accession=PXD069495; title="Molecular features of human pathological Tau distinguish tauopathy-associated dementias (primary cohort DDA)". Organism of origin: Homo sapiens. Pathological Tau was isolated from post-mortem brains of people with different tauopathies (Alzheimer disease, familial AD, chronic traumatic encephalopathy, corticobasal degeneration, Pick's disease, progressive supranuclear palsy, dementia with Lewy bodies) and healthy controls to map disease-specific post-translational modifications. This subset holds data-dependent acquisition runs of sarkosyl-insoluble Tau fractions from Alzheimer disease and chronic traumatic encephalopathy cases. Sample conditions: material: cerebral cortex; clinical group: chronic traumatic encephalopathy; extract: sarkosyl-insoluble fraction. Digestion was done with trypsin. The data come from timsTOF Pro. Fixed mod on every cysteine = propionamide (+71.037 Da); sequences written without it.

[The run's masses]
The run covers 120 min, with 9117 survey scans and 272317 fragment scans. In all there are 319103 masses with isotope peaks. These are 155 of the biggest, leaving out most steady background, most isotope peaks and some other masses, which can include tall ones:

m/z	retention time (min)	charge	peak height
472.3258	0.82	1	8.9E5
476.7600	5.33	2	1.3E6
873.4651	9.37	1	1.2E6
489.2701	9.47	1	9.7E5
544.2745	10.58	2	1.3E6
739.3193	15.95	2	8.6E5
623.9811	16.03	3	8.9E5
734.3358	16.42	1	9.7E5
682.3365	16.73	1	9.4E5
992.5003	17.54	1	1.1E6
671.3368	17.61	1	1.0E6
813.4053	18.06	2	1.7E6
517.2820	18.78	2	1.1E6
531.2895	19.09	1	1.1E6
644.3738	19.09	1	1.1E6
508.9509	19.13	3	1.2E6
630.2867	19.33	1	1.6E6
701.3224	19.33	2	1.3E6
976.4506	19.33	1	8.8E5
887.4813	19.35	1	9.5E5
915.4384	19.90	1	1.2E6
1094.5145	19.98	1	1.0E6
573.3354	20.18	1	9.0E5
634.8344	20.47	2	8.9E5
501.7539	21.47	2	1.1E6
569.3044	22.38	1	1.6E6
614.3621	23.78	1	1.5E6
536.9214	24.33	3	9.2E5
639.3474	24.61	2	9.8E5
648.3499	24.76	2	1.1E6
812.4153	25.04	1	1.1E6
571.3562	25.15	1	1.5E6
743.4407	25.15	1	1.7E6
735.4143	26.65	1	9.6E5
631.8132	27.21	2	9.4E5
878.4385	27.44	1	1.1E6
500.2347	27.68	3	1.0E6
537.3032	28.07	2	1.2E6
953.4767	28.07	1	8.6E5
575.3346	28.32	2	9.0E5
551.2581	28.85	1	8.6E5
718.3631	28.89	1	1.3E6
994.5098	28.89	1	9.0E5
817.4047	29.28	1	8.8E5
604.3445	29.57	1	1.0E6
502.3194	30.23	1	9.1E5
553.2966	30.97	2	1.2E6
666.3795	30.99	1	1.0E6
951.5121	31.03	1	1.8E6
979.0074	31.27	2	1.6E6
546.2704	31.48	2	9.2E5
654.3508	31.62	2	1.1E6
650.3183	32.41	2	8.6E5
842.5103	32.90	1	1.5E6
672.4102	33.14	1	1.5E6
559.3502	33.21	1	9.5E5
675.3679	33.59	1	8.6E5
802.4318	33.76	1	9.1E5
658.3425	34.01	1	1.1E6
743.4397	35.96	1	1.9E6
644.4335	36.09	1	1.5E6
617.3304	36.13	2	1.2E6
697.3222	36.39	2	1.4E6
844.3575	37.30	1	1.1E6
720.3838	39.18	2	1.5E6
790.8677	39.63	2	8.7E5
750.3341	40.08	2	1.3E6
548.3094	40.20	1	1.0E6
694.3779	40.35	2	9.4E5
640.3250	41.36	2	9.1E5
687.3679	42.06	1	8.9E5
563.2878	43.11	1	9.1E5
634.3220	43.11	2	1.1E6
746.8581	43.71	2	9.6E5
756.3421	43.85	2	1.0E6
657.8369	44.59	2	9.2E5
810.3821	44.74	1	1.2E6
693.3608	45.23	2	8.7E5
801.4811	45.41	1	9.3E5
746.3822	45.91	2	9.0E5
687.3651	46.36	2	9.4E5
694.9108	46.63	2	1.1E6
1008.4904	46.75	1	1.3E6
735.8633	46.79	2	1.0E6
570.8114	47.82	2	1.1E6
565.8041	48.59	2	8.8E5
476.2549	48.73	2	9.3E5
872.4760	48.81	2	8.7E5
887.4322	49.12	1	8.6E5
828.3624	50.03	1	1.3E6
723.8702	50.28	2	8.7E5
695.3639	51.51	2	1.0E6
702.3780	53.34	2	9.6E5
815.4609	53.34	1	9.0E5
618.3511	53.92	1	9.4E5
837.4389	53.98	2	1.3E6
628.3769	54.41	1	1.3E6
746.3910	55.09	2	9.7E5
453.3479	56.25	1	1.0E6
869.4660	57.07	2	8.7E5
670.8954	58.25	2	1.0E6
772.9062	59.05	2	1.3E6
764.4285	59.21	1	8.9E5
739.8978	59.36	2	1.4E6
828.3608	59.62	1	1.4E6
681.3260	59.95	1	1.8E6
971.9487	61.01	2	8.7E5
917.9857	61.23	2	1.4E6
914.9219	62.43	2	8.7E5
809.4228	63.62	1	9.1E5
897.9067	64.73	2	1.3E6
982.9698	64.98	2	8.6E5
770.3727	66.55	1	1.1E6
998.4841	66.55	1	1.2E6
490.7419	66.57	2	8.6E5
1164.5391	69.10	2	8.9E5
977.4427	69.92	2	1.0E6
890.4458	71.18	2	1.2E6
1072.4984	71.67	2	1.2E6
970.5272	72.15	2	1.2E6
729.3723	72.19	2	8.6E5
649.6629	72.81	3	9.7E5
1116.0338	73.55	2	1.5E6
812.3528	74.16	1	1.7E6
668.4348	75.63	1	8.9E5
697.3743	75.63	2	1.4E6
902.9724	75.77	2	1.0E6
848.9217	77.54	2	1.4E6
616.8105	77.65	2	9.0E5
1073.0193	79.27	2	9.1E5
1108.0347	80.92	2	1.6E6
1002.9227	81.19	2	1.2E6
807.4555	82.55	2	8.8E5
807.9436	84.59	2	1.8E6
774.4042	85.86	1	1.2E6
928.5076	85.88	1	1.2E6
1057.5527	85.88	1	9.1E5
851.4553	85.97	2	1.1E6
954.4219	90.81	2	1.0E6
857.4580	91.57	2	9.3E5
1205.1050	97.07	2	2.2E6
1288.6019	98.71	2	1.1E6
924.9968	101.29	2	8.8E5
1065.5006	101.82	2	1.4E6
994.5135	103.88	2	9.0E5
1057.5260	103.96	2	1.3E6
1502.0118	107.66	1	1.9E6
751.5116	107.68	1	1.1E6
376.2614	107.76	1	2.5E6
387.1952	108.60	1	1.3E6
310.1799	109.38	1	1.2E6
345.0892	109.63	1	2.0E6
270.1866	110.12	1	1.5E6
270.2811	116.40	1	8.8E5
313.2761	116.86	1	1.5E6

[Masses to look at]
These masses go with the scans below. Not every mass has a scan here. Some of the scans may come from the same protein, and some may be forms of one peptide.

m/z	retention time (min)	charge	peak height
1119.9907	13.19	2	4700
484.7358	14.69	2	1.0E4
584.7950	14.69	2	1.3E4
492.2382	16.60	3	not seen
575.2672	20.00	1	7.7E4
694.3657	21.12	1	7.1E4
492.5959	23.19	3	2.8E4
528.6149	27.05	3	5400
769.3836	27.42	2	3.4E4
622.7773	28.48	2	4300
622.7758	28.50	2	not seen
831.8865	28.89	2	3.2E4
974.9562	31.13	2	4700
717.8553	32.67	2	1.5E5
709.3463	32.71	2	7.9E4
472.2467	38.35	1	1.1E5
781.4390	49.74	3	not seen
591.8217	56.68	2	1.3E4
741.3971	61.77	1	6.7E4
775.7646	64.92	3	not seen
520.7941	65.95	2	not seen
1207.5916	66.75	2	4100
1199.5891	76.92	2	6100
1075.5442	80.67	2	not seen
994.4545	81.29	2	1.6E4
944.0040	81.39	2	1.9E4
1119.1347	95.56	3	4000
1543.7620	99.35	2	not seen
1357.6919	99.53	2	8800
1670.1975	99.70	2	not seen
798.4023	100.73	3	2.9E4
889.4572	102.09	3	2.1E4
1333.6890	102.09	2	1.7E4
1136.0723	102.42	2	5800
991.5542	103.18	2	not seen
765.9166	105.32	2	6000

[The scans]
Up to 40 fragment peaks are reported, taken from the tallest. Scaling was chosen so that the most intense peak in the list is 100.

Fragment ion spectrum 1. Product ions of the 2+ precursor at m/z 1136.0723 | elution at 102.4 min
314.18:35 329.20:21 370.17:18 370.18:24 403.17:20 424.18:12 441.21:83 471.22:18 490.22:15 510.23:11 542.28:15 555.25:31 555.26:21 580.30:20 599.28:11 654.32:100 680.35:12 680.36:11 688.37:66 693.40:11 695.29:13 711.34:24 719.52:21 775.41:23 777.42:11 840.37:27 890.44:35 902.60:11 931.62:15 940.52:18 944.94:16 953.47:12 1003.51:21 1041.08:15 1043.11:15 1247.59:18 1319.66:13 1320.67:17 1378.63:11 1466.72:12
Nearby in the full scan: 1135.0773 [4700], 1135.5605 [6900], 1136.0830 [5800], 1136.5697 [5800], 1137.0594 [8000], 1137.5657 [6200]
Fragment ions:
688.37 y6
775.41 y7 +S
890.44 y8 +D
1003.51 y9 +L
370.17 b3 +(+42.01)-AQQ
441.21 b4 +A
555.25 b5 +N
654.32 b6 +V
711.34 b7 +G
840.37 b8 +E
953.47 b9 +L
424.18 b4-NH3
Assignment: (+42.01)-AQQANVGELLAMLDSPM(+15.99)LGVR
Conf.: 0.99

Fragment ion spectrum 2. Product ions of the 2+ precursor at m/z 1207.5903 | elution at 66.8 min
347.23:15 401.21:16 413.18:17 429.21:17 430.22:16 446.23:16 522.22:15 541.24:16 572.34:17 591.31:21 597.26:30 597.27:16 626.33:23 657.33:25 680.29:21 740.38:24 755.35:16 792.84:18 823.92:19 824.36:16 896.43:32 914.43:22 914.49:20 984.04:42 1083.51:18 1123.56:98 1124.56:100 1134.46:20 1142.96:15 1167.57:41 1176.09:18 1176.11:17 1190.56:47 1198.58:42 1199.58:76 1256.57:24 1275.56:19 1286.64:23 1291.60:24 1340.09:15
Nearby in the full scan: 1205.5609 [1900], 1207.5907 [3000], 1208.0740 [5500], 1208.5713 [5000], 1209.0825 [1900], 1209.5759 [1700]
Fragment ions:
347.23 y3 +ISK
1123.56 y11
1286.64 y12 +Y
429.21 b4
1291.60 b11
597.26 b6-NH3
896.43 b8-NH3
1198.58 parent-H2O 2+
1124.56 y11 isotope
Assignment: QQATQGWINTYPLSSGM(+15.99)STISK
Conf.: 0.60

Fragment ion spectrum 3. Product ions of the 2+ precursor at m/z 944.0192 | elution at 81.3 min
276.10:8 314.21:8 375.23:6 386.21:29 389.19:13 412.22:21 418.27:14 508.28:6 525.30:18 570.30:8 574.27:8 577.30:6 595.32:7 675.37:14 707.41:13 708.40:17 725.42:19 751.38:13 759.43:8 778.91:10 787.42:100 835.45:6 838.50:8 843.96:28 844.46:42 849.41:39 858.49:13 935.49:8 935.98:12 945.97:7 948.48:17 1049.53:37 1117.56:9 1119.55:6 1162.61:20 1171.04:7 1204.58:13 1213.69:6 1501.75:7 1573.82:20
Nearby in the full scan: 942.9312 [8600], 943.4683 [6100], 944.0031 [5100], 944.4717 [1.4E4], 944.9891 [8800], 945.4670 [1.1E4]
Fragment ions:
418.27 y4
675.37 y6 +QE
849.41 y7 +C
948.48 y8 +V
1049.53 y9 +T
1162.61 y10 +L
1573.82 y14
787.42 y14 2+
843.96 y15 2+ +L
314.21 b3 +SIL
725.42 b7
838.50 b8 +L
778.91 y14-NH3 2+
835.45 y15-NH3 2+
707.41 b7-H2O
708.40 b7-NH3
412.22 internal LPSN
525.30 internal PSNLL
844.46 y15 2+ isotope
Assignment: SILPSNLLTVCQEGTLK
Conf.: 0.99
Apparently also in the isolation window: M(+15.99)QINAEEVVVGDLVEVK (2+, m/z 944.49): b2 276.10, y3 375.23, b3 389.19, b5 574.27, y7 759.43, y8 858.49

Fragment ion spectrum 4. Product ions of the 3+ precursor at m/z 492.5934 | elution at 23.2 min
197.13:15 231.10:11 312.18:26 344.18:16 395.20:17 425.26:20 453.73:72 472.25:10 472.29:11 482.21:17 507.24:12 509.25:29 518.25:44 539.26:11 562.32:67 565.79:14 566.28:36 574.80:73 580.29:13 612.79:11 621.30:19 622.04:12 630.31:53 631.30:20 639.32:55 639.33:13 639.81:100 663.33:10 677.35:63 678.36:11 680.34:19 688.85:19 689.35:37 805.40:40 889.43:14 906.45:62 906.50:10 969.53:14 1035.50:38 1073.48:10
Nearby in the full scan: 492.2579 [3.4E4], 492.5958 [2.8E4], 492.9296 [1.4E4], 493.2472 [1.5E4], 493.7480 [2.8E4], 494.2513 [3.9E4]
Fragment ions:
312.18 y2 +HR
425.26 y3 +I
562.32 y4 +H
677.35 y5 +D
805.40 y6 +Q
906.45 y7 +T
453.73 y7 2+
1035.50 y8 +E
518.25 y8 2+
574.80 y9 2+ +L
639.32 y10 2+ +E
688.85 y11 2+ +V
889.43 y7-NH3
509.25 y8-H2O 2+
565.79 y9-H2O 2+
566.28 y9-NH3 2+
630.31 y10-H2O 2+
680.34 y11-NH3 2+
231.10 internal ET
344.18 internal LET
Assignment: VVELETQDHIHR
Conf.: 0.99

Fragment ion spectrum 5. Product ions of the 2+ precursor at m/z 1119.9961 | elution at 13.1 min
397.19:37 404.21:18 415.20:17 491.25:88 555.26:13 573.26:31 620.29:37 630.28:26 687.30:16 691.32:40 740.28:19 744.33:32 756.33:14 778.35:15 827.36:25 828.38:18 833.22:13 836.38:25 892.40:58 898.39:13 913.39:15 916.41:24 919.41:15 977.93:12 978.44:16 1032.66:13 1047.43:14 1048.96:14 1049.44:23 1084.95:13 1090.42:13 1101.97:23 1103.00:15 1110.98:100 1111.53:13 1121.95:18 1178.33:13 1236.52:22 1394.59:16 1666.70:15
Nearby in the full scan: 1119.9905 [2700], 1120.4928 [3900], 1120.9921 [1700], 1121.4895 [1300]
Fragment ions: -
Assignment: no reliable match

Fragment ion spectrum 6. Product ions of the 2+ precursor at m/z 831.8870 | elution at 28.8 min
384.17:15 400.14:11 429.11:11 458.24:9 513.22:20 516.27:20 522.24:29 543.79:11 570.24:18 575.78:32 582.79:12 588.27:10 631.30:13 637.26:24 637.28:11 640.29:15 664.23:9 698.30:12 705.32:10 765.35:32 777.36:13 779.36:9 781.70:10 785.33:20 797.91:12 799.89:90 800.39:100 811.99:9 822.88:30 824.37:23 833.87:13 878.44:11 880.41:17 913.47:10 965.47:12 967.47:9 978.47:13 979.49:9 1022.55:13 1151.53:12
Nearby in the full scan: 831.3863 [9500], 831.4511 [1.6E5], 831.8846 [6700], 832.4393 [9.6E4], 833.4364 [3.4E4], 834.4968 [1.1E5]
Fragment ions: -
Assignment: unknown

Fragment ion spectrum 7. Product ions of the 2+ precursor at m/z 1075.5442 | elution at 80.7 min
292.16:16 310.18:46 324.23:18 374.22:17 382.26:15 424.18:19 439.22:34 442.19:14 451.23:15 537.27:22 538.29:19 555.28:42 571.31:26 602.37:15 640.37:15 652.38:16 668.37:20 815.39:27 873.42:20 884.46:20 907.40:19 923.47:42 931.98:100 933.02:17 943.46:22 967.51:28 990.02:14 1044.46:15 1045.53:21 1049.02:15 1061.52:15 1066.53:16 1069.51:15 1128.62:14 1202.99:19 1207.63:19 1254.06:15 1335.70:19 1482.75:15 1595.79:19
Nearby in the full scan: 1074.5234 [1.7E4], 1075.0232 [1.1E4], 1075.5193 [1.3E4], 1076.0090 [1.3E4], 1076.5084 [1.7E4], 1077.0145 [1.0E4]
Fragment ions:
310.18 y2 +YK
439.22 y3 +E
538.29 y4 +V
923.47 y8
1207.63 y11 +GNL
1335.70 y13 +GA
1482.75 y14 +M(+15.99)
1595.79 y15 +I
931.98 y18 2+ +PGL
967.51 y19 2+ +A
442.19 b5
555.28 b6 +L
668.37 b7 +I
815.39 b8 +M(+15.99)
943.46 b10 +GA
292.16 y2-H2O
424.18 b5-H2O
537.27 b6-H2O
640.37 a7
1066.53 parent-H2O 2+
Assignment: DTAPGLIM(+15.99)GAGNLGSQLVEYK
Conf.: 0.99

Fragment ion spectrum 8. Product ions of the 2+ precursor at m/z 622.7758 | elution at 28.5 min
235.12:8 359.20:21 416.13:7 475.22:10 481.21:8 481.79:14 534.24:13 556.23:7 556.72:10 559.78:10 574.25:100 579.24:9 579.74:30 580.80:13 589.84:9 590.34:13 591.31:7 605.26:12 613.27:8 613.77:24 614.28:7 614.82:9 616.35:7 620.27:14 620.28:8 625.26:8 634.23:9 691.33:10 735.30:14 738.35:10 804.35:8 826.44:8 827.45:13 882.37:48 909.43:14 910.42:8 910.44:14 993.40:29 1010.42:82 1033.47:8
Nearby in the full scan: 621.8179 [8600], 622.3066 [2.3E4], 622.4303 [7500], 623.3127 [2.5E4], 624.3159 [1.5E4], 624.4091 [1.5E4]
Fragment ions:
359.20 y3 +PDK
620.27 y5 +SC
735.30 y6 +D
882.37 y7 +F
1010.42 y8 +Q
574.25 y9 2+ +H
235.12 b2 +PH
625.26 b5 +QFD
993.40 y8-NH3
613.77 parent-H2O 2+
Assignment: PHQFDSCPDK
Conf.: 0.99

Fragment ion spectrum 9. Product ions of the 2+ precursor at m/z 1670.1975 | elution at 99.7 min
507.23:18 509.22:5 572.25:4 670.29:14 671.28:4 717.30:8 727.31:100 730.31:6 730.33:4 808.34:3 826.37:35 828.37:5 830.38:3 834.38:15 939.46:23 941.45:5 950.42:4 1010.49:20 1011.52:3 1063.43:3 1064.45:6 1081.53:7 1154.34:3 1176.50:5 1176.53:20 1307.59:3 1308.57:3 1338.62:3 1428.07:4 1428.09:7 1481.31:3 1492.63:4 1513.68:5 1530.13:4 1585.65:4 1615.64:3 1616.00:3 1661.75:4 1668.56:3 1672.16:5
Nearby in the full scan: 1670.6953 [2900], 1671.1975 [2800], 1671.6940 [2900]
Fragment ions:
507.23 y4
670.29 y5 +Y
727.31 y6 +G
826.37 y7 +V
939.46 y8 +I
1010.49 y9 +A
1081.53 y10 +A
1338.62 y12 +QE
1428.09 y24 2+
572.25 b5
834.38 b7 +YV
1063.43 b9 +DN
1176.53 b10 +L
1307.59 b11 +M
717.30 b6-H2O
Assignment: (+42.01)-AGWQSYVDNLMCDGCCQEAAIVGYCDAK
Conf.: 0.99

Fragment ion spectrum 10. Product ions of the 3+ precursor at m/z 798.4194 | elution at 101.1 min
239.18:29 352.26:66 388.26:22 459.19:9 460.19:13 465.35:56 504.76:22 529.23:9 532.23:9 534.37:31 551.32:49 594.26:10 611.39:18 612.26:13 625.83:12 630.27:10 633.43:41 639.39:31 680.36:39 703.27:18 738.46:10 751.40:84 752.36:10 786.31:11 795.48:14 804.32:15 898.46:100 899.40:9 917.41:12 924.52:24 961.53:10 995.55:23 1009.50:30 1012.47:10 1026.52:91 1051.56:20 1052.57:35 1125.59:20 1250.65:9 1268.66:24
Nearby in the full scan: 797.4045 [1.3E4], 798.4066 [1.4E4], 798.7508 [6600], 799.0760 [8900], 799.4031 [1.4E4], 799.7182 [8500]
Fragment ions:
1052.57 y10
751.40 b8
898.46 b9 +F
1026.52 b10 +Q
1009.50 b10-NH3
Assignment: AGEVSPPIFQEDAALDLSVAAHR
Conf.: 0.45

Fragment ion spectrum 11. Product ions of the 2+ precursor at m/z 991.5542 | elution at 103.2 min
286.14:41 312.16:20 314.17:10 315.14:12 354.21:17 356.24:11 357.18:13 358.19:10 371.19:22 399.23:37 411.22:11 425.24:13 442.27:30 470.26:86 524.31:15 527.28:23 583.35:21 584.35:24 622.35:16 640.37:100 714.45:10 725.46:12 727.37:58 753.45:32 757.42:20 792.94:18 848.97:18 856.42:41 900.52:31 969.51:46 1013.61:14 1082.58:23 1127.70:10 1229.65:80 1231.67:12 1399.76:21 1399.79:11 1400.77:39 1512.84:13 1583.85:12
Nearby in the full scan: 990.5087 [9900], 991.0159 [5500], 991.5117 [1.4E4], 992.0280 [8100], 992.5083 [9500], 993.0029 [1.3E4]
Fragment ions:
727.37 y6
856.42 y7 +E
969.51 y8 +I
1082.58 y9 +L
1229.65 y10 +F
1399.76 y12 +GI
1512.84 y13 +L
1583.85 y14 +A
848.97 y15 2+ +I
286.14 b3 +DAV
399.23 b4 +I
470.26 b5 +A
583.35 b6 +L
640.37 b7 +G
753.45 b8 +I
900.52 b9 +F
1013.61 b10 +L
622.35 b7-H2O
725.46 a8
357.18 internal DLQ
Assignment: DAVIALGIFLIESDLQHK
Conf.: 0.99

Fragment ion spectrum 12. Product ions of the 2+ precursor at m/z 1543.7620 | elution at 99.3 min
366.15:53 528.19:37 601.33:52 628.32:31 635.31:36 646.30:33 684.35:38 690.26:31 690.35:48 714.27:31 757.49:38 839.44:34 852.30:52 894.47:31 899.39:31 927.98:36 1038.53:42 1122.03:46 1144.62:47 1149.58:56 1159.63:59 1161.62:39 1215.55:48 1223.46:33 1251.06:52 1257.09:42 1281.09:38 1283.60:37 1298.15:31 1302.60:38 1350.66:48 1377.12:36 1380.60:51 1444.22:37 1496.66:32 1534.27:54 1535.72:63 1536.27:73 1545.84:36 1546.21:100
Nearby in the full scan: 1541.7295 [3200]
Fragment ions:
1159.63 b10
628.32 y5-NH3
Assignment: LITWYNPLSAPELELDQAGENSVANWR
Conf.: 0.60

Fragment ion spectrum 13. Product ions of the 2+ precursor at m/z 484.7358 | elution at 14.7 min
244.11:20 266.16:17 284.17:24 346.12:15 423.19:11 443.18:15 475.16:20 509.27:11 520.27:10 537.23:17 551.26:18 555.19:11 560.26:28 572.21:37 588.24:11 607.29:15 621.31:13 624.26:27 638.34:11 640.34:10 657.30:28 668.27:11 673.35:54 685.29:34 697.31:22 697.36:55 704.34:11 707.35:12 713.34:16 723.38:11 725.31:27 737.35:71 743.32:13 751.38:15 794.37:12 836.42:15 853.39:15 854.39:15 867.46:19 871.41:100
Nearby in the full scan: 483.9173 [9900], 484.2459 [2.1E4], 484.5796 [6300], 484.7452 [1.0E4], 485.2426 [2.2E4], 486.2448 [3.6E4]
Fragment ions:
284.17 y2 +HK
640.34 y5 +NEL
697.36 y6 +G
871.41 y7 +C
572.21 b5
685.29 b6 +L
509.27 y4-NH3
853.39 y7-H2O
854.39 y7-NH3
555.19 b5-NH3
668.27 b6-NH3
244.11 a2
657.30 a6
346.12 internal CGN
475.16 internal CGNE
Assignment: PCGNELHK
Conf.: 0.99

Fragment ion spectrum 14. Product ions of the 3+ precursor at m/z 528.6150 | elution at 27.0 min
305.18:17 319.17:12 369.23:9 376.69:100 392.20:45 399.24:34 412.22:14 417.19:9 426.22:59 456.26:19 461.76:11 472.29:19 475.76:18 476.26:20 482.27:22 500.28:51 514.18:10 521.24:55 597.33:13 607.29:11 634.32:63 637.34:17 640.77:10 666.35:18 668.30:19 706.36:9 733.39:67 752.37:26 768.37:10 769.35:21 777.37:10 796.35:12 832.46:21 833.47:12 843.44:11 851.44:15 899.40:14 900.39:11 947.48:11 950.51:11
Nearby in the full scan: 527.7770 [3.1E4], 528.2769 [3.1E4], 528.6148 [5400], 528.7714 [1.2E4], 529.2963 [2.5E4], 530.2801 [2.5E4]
Fragment ions:
392.20 y3 +CAK
521.24 y4 +E
634.32 y5 +I
733.39 y6 +V
832.46 y7 +V
947.48 y8 +D
399.24 b3 +RLE
500.28 b4 +T
637.34 b5 +H
319.17 b5 2+
752.37 b6 +D
376.69 b6 2+
851.44 b7 +V
426.22 b7 2+
950.51 b8 +V
475.76 b8 2+
482.27 b4-H2O
472.29 a4
476.26 b8 2+ isotope
Assignment: RLETHDVVIECAK
Conf.: 0.99

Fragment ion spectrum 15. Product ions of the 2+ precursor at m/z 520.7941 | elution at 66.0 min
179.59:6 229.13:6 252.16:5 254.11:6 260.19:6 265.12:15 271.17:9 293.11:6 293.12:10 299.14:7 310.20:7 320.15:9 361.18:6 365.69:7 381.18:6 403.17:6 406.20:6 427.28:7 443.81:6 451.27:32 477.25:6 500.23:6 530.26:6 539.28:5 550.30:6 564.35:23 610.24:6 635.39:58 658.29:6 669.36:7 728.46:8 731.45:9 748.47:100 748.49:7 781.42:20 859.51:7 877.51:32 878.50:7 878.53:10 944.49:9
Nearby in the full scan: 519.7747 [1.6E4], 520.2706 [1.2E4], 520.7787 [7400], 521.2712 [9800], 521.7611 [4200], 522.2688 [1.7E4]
Fragment ions:
451.27 y3 +YLR
564.35 y4 +L
635.39 y5 +A
748.47 y6 +L
877.51 y7 +E
406.20 b3 +YEL
271.17 y2-NH3
731.45 y6-NH3
859.51 y7-H2O
265.12 a2
Assignment: YELALYLR
Conf.: 0.99

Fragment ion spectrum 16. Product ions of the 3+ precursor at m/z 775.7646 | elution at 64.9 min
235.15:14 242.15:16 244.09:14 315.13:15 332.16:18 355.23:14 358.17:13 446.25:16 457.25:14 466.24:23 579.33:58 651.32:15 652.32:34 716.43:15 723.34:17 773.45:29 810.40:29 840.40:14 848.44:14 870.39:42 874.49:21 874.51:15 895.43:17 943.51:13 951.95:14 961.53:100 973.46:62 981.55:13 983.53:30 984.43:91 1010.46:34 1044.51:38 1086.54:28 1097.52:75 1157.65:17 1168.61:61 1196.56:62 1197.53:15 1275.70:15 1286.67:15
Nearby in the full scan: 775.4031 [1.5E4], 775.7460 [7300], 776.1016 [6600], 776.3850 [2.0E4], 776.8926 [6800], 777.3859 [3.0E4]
Fragment ions:
716.43 y7
773.45 y8 +G
961.53 y10 +ST
1157.65 y12 +PV
579.33 y12 2+
983.53 b10
1168.61 b12 +GQ
943.51 y10-H2O
Assignment: (-17.03)-QPIPVASHAVGQPVSTGGQTLVAK
Conf.: 0.90

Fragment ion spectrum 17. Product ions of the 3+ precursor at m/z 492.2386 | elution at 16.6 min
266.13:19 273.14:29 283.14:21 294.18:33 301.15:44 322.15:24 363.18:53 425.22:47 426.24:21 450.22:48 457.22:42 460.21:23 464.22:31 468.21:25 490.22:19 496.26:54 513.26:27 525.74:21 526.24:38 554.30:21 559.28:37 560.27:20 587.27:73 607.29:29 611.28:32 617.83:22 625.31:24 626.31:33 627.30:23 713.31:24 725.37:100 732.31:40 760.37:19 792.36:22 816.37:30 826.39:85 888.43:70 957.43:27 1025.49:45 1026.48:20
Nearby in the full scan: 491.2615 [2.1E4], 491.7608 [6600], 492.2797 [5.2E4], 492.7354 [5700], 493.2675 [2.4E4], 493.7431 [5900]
Fragment ions:
294.18 y2 +FK
425.22 y3 +M
496.26 y4 +A
725.37 y6 +TQ
888.43 y7 +Y
1025.49 y8 +H
322.15 b3 +SHP
450.22 b4 +Q
587.27 b5 +H
490.22 b8 2+ +YTQ
525.74 b9 2+ +A
607.29 y5-NH3
732.31 b6-H2O
301.15 internal TQA
363.18 internal HPQ
526.24 internal PQHY
Assignment: SHPQHYTQAMFK
Conf.: 0.98

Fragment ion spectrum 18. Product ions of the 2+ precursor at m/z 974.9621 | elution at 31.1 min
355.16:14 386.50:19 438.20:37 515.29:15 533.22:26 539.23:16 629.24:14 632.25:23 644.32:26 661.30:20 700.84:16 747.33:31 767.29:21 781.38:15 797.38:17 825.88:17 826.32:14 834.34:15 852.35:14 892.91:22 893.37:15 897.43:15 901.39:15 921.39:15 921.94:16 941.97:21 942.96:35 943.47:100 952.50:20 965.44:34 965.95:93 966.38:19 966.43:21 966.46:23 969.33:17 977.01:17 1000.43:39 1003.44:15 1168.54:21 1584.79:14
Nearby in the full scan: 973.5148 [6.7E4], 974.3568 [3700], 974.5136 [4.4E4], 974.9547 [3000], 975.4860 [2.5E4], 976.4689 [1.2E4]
Fragment ions:
438.20 y4
1168.54 y11
515.29 b5
644.32 b6 +E
781.38 b7 +H
892.91 b17-H2O 2+
942.96 parent-CH4SO 2+
965.95 parent-H2O 2+
966.46 parent-NH3 2+
Assignment: ISVTNEHSESTLNVM(+15.99)SGK
Conf.: 0.60

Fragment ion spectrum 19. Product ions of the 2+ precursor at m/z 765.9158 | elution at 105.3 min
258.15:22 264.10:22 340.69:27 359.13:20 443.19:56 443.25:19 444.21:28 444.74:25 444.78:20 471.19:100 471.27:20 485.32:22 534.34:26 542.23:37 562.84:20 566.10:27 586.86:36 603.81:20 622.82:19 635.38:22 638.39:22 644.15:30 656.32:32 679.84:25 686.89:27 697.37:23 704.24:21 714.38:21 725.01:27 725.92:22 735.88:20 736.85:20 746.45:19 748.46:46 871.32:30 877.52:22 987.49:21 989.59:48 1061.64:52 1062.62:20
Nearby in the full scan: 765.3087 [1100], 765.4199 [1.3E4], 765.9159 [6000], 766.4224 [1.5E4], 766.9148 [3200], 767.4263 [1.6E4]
Fragment ions:
635.38 y5
748.46 y6 +I
989.59 y8 +LQ
471.19 b4
542.23 b5 +A
443.19 a4
Assignment: (-17.03)-QDMLALQIIDLFK
Conf.: 0.90

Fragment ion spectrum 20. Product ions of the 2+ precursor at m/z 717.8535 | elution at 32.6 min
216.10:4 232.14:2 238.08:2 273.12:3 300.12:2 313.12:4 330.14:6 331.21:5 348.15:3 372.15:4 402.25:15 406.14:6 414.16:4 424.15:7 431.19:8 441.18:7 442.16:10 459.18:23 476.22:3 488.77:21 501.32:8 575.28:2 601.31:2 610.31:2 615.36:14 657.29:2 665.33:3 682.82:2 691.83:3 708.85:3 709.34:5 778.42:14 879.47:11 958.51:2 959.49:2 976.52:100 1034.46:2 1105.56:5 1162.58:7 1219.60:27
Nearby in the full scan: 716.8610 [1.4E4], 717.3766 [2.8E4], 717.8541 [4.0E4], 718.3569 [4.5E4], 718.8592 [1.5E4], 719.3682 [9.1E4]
Fragment ions:
232.14 y2 +GR
331.21 y3 +V
402.25 y4 +A
501.32 y5 +V
615.36 y6 +N
778.42 y7 +Y
879.47 y8 +T
976.52 y9 +P
488.77 y9 2+
1105.56 y10 +E
1162.58 y11 +G
1219.60 y12 +G
610.31 y12 2+
216.10 b2 +SQ
273.12 b3 +G
330.14 b4 +G
459.18 b5 +E
657.29 b7 +PT
958.51 y9-H2O
959.49 y9-NH3
601.31 y12-H2O 2+
665.33 y13-H2O 2+
313.12 b4-NH3
441.18 b5-H2O
442.16 b5-NH3
431.19 a5
708.85 parent-H2O 2+
709.34 parent-NH3 2+
372.15 internal QGGE
575.28 internal PTYNV
Assignment: SQGGEPTYNVAVGR
Conf.: 0.99

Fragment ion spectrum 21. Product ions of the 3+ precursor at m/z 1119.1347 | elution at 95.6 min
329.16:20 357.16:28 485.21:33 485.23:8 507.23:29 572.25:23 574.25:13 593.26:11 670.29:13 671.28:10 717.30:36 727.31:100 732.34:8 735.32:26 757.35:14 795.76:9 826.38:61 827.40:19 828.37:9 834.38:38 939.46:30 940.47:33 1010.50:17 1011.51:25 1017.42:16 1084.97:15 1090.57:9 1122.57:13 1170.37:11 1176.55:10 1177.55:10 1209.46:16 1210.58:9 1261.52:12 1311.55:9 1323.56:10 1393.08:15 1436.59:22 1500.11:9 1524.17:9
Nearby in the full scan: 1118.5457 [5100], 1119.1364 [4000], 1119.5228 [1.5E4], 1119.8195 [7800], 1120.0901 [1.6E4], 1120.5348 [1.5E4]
Compared with scan 9, this peptide measures about 16.00 Da heavier. Shared peaks include that scan's b7, b10, y4, y5, y6, y7, y8 and y9. Shifted by that mass: scan 9's b11 to 1323.56.
Fragment ions:
507.23 y4
670.29 y5 +Y
727.31 y6 +G
826.38 y7 +V
939.46 y8 +I
1010.50 y9 +A
1210.58 y11 +EA
1261.52 y21 2+
1500.11 y25 2+
357.16 b3 +(+42.01)-AGW
485.21 b4 +Q
572.25 b5 +S
735.32 b6 +Y
834.38 b7 +V
1176.55 b10 +DNL
1323.56 b11 +M(+15.99)
717.30 b6-H2O
329.16 a3
940.47 y8 isotope
1177.55 b10 isotope
Assignment: (+42.01)-AGWQSYVDNLM(+15.99)CDGCCQEAAIVGYCDAK
Conf.: 0.99

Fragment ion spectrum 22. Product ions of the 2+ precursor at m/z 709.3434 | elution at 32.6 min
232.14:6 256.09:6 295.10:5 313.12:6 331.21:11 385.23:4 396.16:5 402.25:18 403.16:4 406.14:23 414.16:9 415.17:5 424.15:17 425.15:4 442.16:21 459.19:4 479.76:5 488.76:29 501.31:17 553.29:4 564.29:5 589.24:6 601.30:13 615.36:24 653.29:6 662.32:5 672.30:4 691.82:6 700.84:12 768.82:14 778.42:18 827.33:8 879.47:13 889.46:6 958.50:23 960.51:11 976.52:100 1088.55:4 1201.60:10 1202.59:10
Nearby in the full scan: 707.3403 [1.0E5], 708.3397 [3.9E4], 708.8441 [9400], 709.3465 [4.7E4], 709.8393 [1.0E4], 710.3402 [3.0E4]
Compared with scan 20, this peptide measures about 17.02 Da lighter. The peaks in common include scan 20's y3, y4, y5, y6, y7, y8, y9 and y9 2+. Moved by the same mass: scan 20's b4 to 313.12, b5 to 442.16.
Fragment ions:
232.14 y2 +GR
331.21 y3 +V
402.25 y4 +A
501.31 y5 +V
615.36 y6 +N
778.42 y7 +Y
879.47 y8 +T
976.52 y9 +P
488.76 y9 2+
553.29 y10 2+ +E
256.09 b3 +SQ(-17.03)G
313.12 b4 +G
442.16 b5 +E
958.50 y9-H2O
479.76 y9-H2O 2+
1088.55 y10-NH3
1201.60 y12-H2O
1202.59 y12-NH3
601.30 y12-H2O 2+
295.10 b4-H2O
424.15 b5-H2O
414.16 a5
Assignment: SQ(-17.03)GGEPTYNVAVGR
Conf.: 0.70

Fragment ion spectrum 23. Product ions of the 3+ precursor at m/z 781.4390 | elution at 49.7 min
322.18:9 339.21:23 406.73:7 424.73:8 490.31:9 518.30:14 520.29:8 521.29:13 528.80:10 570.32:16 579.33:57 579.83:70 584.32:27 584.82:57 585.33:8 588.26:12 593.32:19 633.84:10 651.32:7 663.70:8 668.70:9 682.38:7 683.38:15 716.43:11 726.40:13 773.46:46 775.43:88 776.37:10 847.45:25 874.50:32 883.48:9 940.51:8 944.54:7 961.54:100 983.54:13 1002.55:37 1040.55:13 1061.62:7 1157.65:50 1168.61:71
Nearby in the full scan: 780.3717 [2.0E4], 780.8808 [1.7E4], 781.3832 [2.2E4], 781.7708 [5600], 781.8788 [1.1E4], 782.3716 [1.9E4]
Against scan 16, this peptide measures about 17.02 Da heavier. Recurring here: that scan's y7, y8, y10, y12 and y12 2+.
Fragment ions:
716.43 y7
773.46 y8 +G
874.50 y9 +T
961.54 y10 +S
1157.65 y12 +PV
579.33 y12 2+
1002.55 y21 2+
668.70 y21 3+
339.21 b3 +QPI
593.32 b12 2+
570.32 y12-H2O 2+
322.18 b3-NH3
518.30 b5-NH3
406.73 b8-H2O 2+
883.48 b9-H2O
983.54 b10-NH3
1040.55 b11-NH3
520.29 b11-H2O 2+
1168.61 b12-NH3
584.32 b12-H2O 2+
584.82 b12-NH3 2+
682.38 b14-H2O 2+
726.40 b15-NH3 2+
775.43 parent-H2O 3+
579.83 y12 2+ isotope
Assignment: QPIPVASHAVGQPVSTGGQTLVAK
Conf.: 0.90

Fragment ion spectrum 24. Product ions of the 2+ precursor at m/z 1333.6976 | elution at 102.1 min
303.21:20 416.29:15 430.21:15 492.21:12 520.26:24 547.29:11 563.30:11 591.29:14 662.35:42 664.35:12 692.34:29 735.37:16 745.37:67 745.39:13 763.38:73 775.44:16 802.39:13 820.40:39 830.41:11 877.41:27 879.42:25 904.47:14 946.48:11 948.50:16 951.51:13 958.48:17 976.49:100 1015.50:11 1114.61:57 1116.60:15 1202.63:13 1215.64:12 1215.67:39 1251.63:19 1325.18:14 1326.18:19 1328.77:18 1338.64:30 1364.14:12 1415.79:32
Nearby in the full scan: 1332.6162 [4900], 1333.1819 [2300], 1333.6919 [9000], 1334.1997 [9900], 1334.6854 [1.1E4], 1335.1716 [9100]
Fragment ions:
303.21 y3 +VGK
416.29 y4 +I
662.35 y6 +DM
775.44 y7 +I
904.47 y8 +E
1114.61 y10 +PI
1215.67 y11 +T
1328.77 y12 +I
1415.79 y13 +S
1202.63 y23 2+
520.26 b4
591.29 b5 +A
692.34 b6 +T
763.38 b7 +A
820.40 b8 +G
877.41 b9 +G
976.49 b10 +V
1251.63 b12 +FQ
1338.64 b13 +S
745.37 b7-H2O
802.39 b8-H2O
958.48 b10-H2O
563.30 a5
948.50 a10
1325.18 parent-NH3 2+
430.21 internal WAAT
Assignment: YVWAATAGGVFQSITPIEIDMIVGK
Conf.: 0.99

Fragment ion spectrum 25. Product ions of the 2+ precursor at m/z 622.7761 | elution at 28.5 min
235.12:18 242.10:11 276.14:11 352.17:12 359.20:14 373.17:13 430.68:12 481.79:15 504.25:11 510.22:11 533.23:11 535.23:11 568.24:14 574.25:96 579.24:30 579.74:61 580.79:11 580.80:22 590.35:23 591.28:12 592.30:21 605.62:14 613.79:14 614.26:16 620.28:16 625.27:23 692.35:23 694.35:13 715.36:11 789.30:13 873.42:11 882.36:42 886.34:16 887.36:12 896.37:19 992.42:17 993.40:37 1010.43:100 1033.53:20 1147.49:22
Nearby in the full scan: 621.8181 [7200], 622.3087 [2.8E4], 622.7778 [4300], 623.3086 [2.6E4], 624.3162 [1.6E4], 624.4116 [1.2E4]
Same precursor as scan 8 and at about the same time. Shared peaks include scan 8's b2, b5, y3, y7, y8 and y9 2+.
Fragment ions:
359.20 y3 +PDK
533.23 y4 +C
882.36 y7 +FDS
1010.43 y8 +Q
1147.49 y9 +H
574.25 y9 2+
235.12 b2 +PH
625.27 b5 +QFD
886.34 b7 +SC
992.42 y8-H2O
993.40 y8-NH3
614.26 parent-NH3 2+
276.14 internal QF
Assignment: PHQFDSCPDK
Conf.: 0.99

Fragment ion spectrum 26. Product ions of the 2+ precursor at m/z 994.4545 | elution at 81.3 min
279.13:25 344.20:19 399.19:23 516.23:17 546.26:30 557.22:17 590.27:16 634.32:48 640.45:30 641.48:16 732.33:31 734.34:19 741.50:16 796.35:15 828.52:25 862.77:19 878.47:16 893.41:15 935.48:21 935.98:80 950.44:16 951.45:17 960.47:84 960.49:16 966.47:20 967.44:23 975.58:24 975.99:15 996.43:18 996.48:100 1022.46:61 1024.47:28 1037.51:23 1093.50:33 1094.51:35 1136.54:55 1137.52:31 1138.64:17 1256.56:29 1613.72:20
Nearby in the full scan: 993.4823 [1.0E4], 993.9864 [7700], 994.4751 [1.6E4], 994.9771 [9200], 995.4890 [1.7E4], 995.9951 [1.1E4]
Fragment ions:
1022.46 y8
1093.50 y9 +A
1256.56 y10 +Y
893.41 y14 2+
399.19 b4
546.26 b5 +F
732.33 b6 +W
344.20 y3-H2O
1094.51 y9 isotope
Assignment: DSPVFWYAPECLM(+15.99)QSK
Conf.: 0.90

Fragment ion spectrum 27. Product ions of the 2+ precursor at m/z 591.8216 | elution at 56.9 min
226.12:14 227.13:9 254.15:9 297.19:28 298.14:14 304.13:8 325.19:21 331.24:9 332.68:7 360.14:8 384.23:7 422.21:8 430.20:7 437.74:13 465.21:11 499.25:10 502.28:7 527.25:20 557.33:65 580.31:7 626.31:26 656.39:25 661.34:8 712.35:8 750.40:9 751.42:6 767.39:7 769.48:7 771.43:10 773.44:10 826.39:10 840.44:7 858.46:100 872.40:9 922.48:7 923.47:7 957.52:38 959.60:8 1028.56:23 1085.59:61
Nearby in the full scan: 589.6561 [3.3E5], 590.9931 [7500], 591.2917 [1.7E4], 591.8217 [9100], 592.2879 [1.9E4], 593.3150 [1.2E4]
Fragment ions:
331.24 y3 +AIK
557.33 y5 +PE
656.39 y6 +V
771.43 y7 +D
858.46 y8 +S
957.52 y9 +V
1028.56 y10 +A
1085.59 y11 +G
226.12 b3 +PGA
325.19 b4 +V
527.25 b6 +SD
626.31 b7 +V
840.44 y8-H2O
297.19 a4
499.25 a6
298.14 internal PEA
Assignment: PGAVSDVPEAIK
Conf.: 0.99

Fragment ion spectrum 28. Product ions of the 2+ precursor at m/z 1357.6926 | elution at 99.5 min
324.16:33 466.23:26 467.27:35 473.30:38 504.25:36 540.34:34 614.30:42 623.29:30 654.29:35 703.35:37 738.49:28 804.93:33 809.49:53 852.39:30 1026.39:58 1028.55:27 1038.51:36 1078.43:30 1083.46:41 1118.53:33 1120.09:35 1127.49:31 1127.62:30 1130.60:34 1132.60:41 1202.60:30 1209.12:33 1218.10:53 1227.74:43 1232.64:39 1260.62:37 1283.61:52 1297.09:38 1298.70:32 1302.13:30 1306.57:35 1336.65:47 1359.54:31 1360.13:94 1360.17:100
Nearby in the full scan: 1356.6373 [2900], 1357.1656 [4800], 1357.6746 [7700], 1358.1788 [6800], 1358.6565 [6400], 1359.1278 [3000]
Fragment ions: -
Assignment: no reliable match

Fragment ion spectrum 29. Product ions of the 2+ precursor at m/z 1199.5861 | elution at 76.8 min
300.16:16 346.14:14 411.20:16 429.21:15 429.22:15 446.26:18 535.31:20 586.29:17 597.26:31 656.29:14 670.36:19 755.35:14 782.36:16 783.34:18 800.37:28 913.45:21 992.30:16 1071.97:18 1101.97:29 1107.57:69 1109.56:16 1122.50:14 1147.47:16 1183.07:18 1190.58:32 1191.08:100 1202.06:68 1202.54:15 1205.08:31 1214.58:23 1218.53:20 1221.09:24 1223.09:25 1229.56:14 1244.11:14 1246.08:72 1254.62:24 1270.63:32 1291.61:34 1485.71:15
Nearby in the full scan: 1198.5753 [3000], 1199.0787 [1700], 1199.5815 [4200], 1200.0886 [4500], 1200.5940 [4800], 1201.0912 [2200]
Fragment ions:
535.31 y5
1107.57 y11
1270.63 y12 +Y
1485.71 y14 +NT
429.21 b4
800.37 b7 +QGW
913.45 b8 +I
1291.61 b11 +NTY
411.20 b4-H2O
597.26 b6-NH3
782.36 b7-H2O
783.34 b7-NH3
300.16 a3
1190.58 parent-H2O 2+
1191.08 parent-NH3 2+
Assignment: QQATQGWINTYPLSSGMSTISK
Conf.: 0.90

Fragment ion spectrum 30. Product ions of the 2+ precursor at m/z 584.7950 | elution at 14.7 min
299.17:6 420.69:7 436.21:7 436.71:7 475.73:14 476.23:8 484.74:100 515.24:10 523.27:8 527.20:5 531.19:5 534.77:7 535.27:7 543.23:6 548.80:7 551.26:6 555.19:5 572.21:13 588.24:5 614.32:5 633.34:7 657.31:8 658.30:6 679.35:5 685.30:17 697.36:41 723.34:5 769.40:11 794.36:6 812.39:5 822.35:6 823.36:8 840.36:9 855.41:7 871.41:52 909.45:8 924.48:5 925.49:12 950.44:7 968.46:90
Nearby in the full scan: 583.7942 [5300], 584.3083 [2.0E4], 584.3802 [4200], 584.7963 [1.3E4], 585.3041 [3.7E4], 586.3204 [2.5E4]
Fragment ions:
697.36 y6
871.41 y7 +C
436.21 y7 2+
968.46 y8 +P
484.74 y8 2+
679.35 y6-H2O
475.73 y8-H2O 2+
476.23 y8-NH3 2+
572.21 internal PCGNE
685.30 internal PCGNEL
436.71 y7 2+ isotope
Assignment: TVPCGNELHK
Conf.: 0.90

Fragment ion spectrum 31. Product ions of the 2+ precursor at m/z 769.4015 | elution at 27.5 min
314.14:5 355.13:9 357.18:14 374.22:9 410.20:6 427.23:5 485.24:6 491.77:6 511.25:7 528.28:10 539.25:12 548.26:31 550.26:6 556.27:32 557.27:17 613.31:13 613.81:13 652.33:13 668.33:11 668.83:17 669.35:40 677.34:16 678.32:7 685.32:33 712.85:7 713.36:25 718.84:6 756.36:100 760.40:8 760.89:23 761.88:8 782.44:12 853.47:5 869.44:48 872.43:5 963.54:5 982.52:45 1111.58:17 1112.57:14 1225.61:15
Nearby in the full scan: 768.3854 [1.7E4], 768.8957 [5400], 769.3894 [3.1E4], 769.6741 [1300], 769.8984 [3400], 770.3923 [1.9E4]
Fragment ions:
374.22 y3 +QAR
548.26 y4 +C
685.32 y5 +H
756.36 y6 +A
869.44 y7 +I
982.52 y8 +L
491.77 y8 2+
1111.58 y9 +E
1225.61 y10 +N
613.31 y10 2+
677.34 y11 2+ +Q
712.85 y12 2+ +A
427.23 b4
556.27 b5 +E
669.35 b6 +L
782.44 b7 +I
853.47 b8 +A
668.33 y11-H2O 2+
668.83 y11-NH3 2+
410.20 b4-NH3
539.25 b5-NH3
652.33 b6-NH3
528.28 a5
760.40 parent-H2O 2+
760.89 parent-NH3 2+
485.24 internal QNEL
613.81 y10 2+ isotope
Assignment: LAQNELIAHCQAR
Conf.: 0.99

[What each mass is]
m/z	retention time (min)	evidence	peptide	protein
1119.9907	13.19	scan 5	unknown	-
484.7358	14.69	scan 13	PCGNELHK	RAB31
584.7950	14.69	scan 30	TVPCGNELHK	RAB31
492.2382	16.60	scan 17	SHPQHYTQAMFK	PI4KA
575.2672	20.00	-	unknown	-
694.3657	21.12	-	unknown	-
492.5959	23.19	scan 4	VVELETQDHIHR	EVI5L
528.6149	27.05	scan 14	RLETHDVVIECAK	TSC1
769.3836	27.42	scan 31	LAQNELIAHCQAR	AKR1A1
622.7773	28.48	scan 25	PHQFDSCPDK	EVI5L
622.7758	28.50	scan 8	PHQFDSCPDK	EVI5L
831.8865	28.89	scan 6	unknown	-
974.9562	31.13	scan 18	ISVTNEHSESTLNVM(+15.99)SGK (uncertain)	PI4KA, if the peptide is right
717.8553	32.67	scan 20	SQGGEPTYNVAVGR	PFN2 (or a close relative)
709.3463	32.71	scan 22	SQ(-17.03)GGEPTYNVAVGR (uncertain)	PFN2 (or a close relative), if the peptide is right
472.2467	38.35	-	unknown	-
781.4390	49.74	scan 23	QPIPVASHAVGQPVSTGGQTLVAK	MRTFB
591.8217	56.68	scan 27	PGAVSDVPEAIK	PI4KA
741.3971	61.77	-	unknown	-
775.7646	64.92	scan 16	(-17.03)-QPIPVASHAVGQPVSTGGQTLVAK	MRTFB
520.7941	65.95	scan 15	YELALYLR	PFN2
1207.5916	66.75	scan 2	QQATQGWINTYPLSSGM(+15.99)STISK (uncertain)	PI4KA, if the peptide is right
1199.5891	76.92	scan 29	QQATQGWINTYPLSSGMSTISK	PI4KA
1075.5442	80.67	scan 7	DTAPGLIM(+15.99)GAGNLGSQLVEYK	SORCS2
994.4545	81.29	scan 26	DSPVFWYAPECLM(+15.99)QSK	JAK1
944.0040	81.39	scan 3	SILPSNLLTVCQEGTLK	PI4KA
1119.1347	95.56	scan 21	(+42.01)-AGWQSYVDNLM(+15.99)CDGCCQEAAIVGYCDAK	PFN2 (or a close relative)
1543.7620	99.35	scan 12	LITWYNPLSAPELELDQAGENSVANWR (uncertain)	PI4KA, if the peptide is right
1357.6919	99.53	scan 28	unknown	-
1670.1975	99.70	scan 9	(+42.01)-AGWQSYVDNLMCDGCCQEAAIVGYCDAK	PFN2 (or a close relative)
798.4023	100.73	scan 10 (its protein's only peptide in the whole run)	AGEVSPPIFQEDAALDLSVAAHR (only a guess)	RAI2, if the peptide is right (rests on one peptide)
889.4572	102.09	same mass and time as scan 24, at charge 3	YVWAATAGGVFQSITPIEIDMIVGK	PFN2 (or a close relative)
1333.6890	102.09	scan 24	YVWAATAGGVFQSITPIEIDMIVGK	PFN2 (or a close relative)
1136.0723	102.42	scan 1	(+42.01)-AQQANVGELLAMLDSPM(+15.99)LGVR	TSC1
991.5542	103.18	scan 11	DAVIALGIFLIESDLQHK	PI4KA
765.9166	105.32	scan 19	(-17.03)-QDMLALQIIDLFK	PI4KA (or a close relative)

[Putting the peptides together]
- Scans 1 and 14: 2 peptides of Hamartin (TSC1, Q92574). These scans cover residues 2-22 and 249-261 of its 1164 residues.
- Scans 3, 11, 17, 19, 27 and 29: 6 peptides of Phosphatidylinositol 4-kinase alpha (PI4KA, P42356). These scans cover residues 76-93, 236-252, 1184-1195, 1446-1467, 1580-1591 and 1857-1869 of its 2102 residues. 1 of the peptides could also come from a close relative. Scans 2, 12 and 18 may belong here too.
- Scans 4, 8 and 25: 2 peptides of EVI5-like protein (EVI5L, Q96CN4). These scans cover residues 336-345 and 583-594 of its 794 residues.
- Scans 9, 15, 20, 21 and 24: 4 peptides of Isoform IIb of Profilin-2 (PFN2, P35080-2). These scans cover residues 2-54, 92-105 and 129-136 of its 140 residues. 3 of the peptides could also come from a close relative. Scan 22 may belong here too.
- Scans 13 and 30: 2 peptides of Ras-related protein Rab-31 (RAB31, Q13636). These scans cover residues 47-56 of its 195 residues.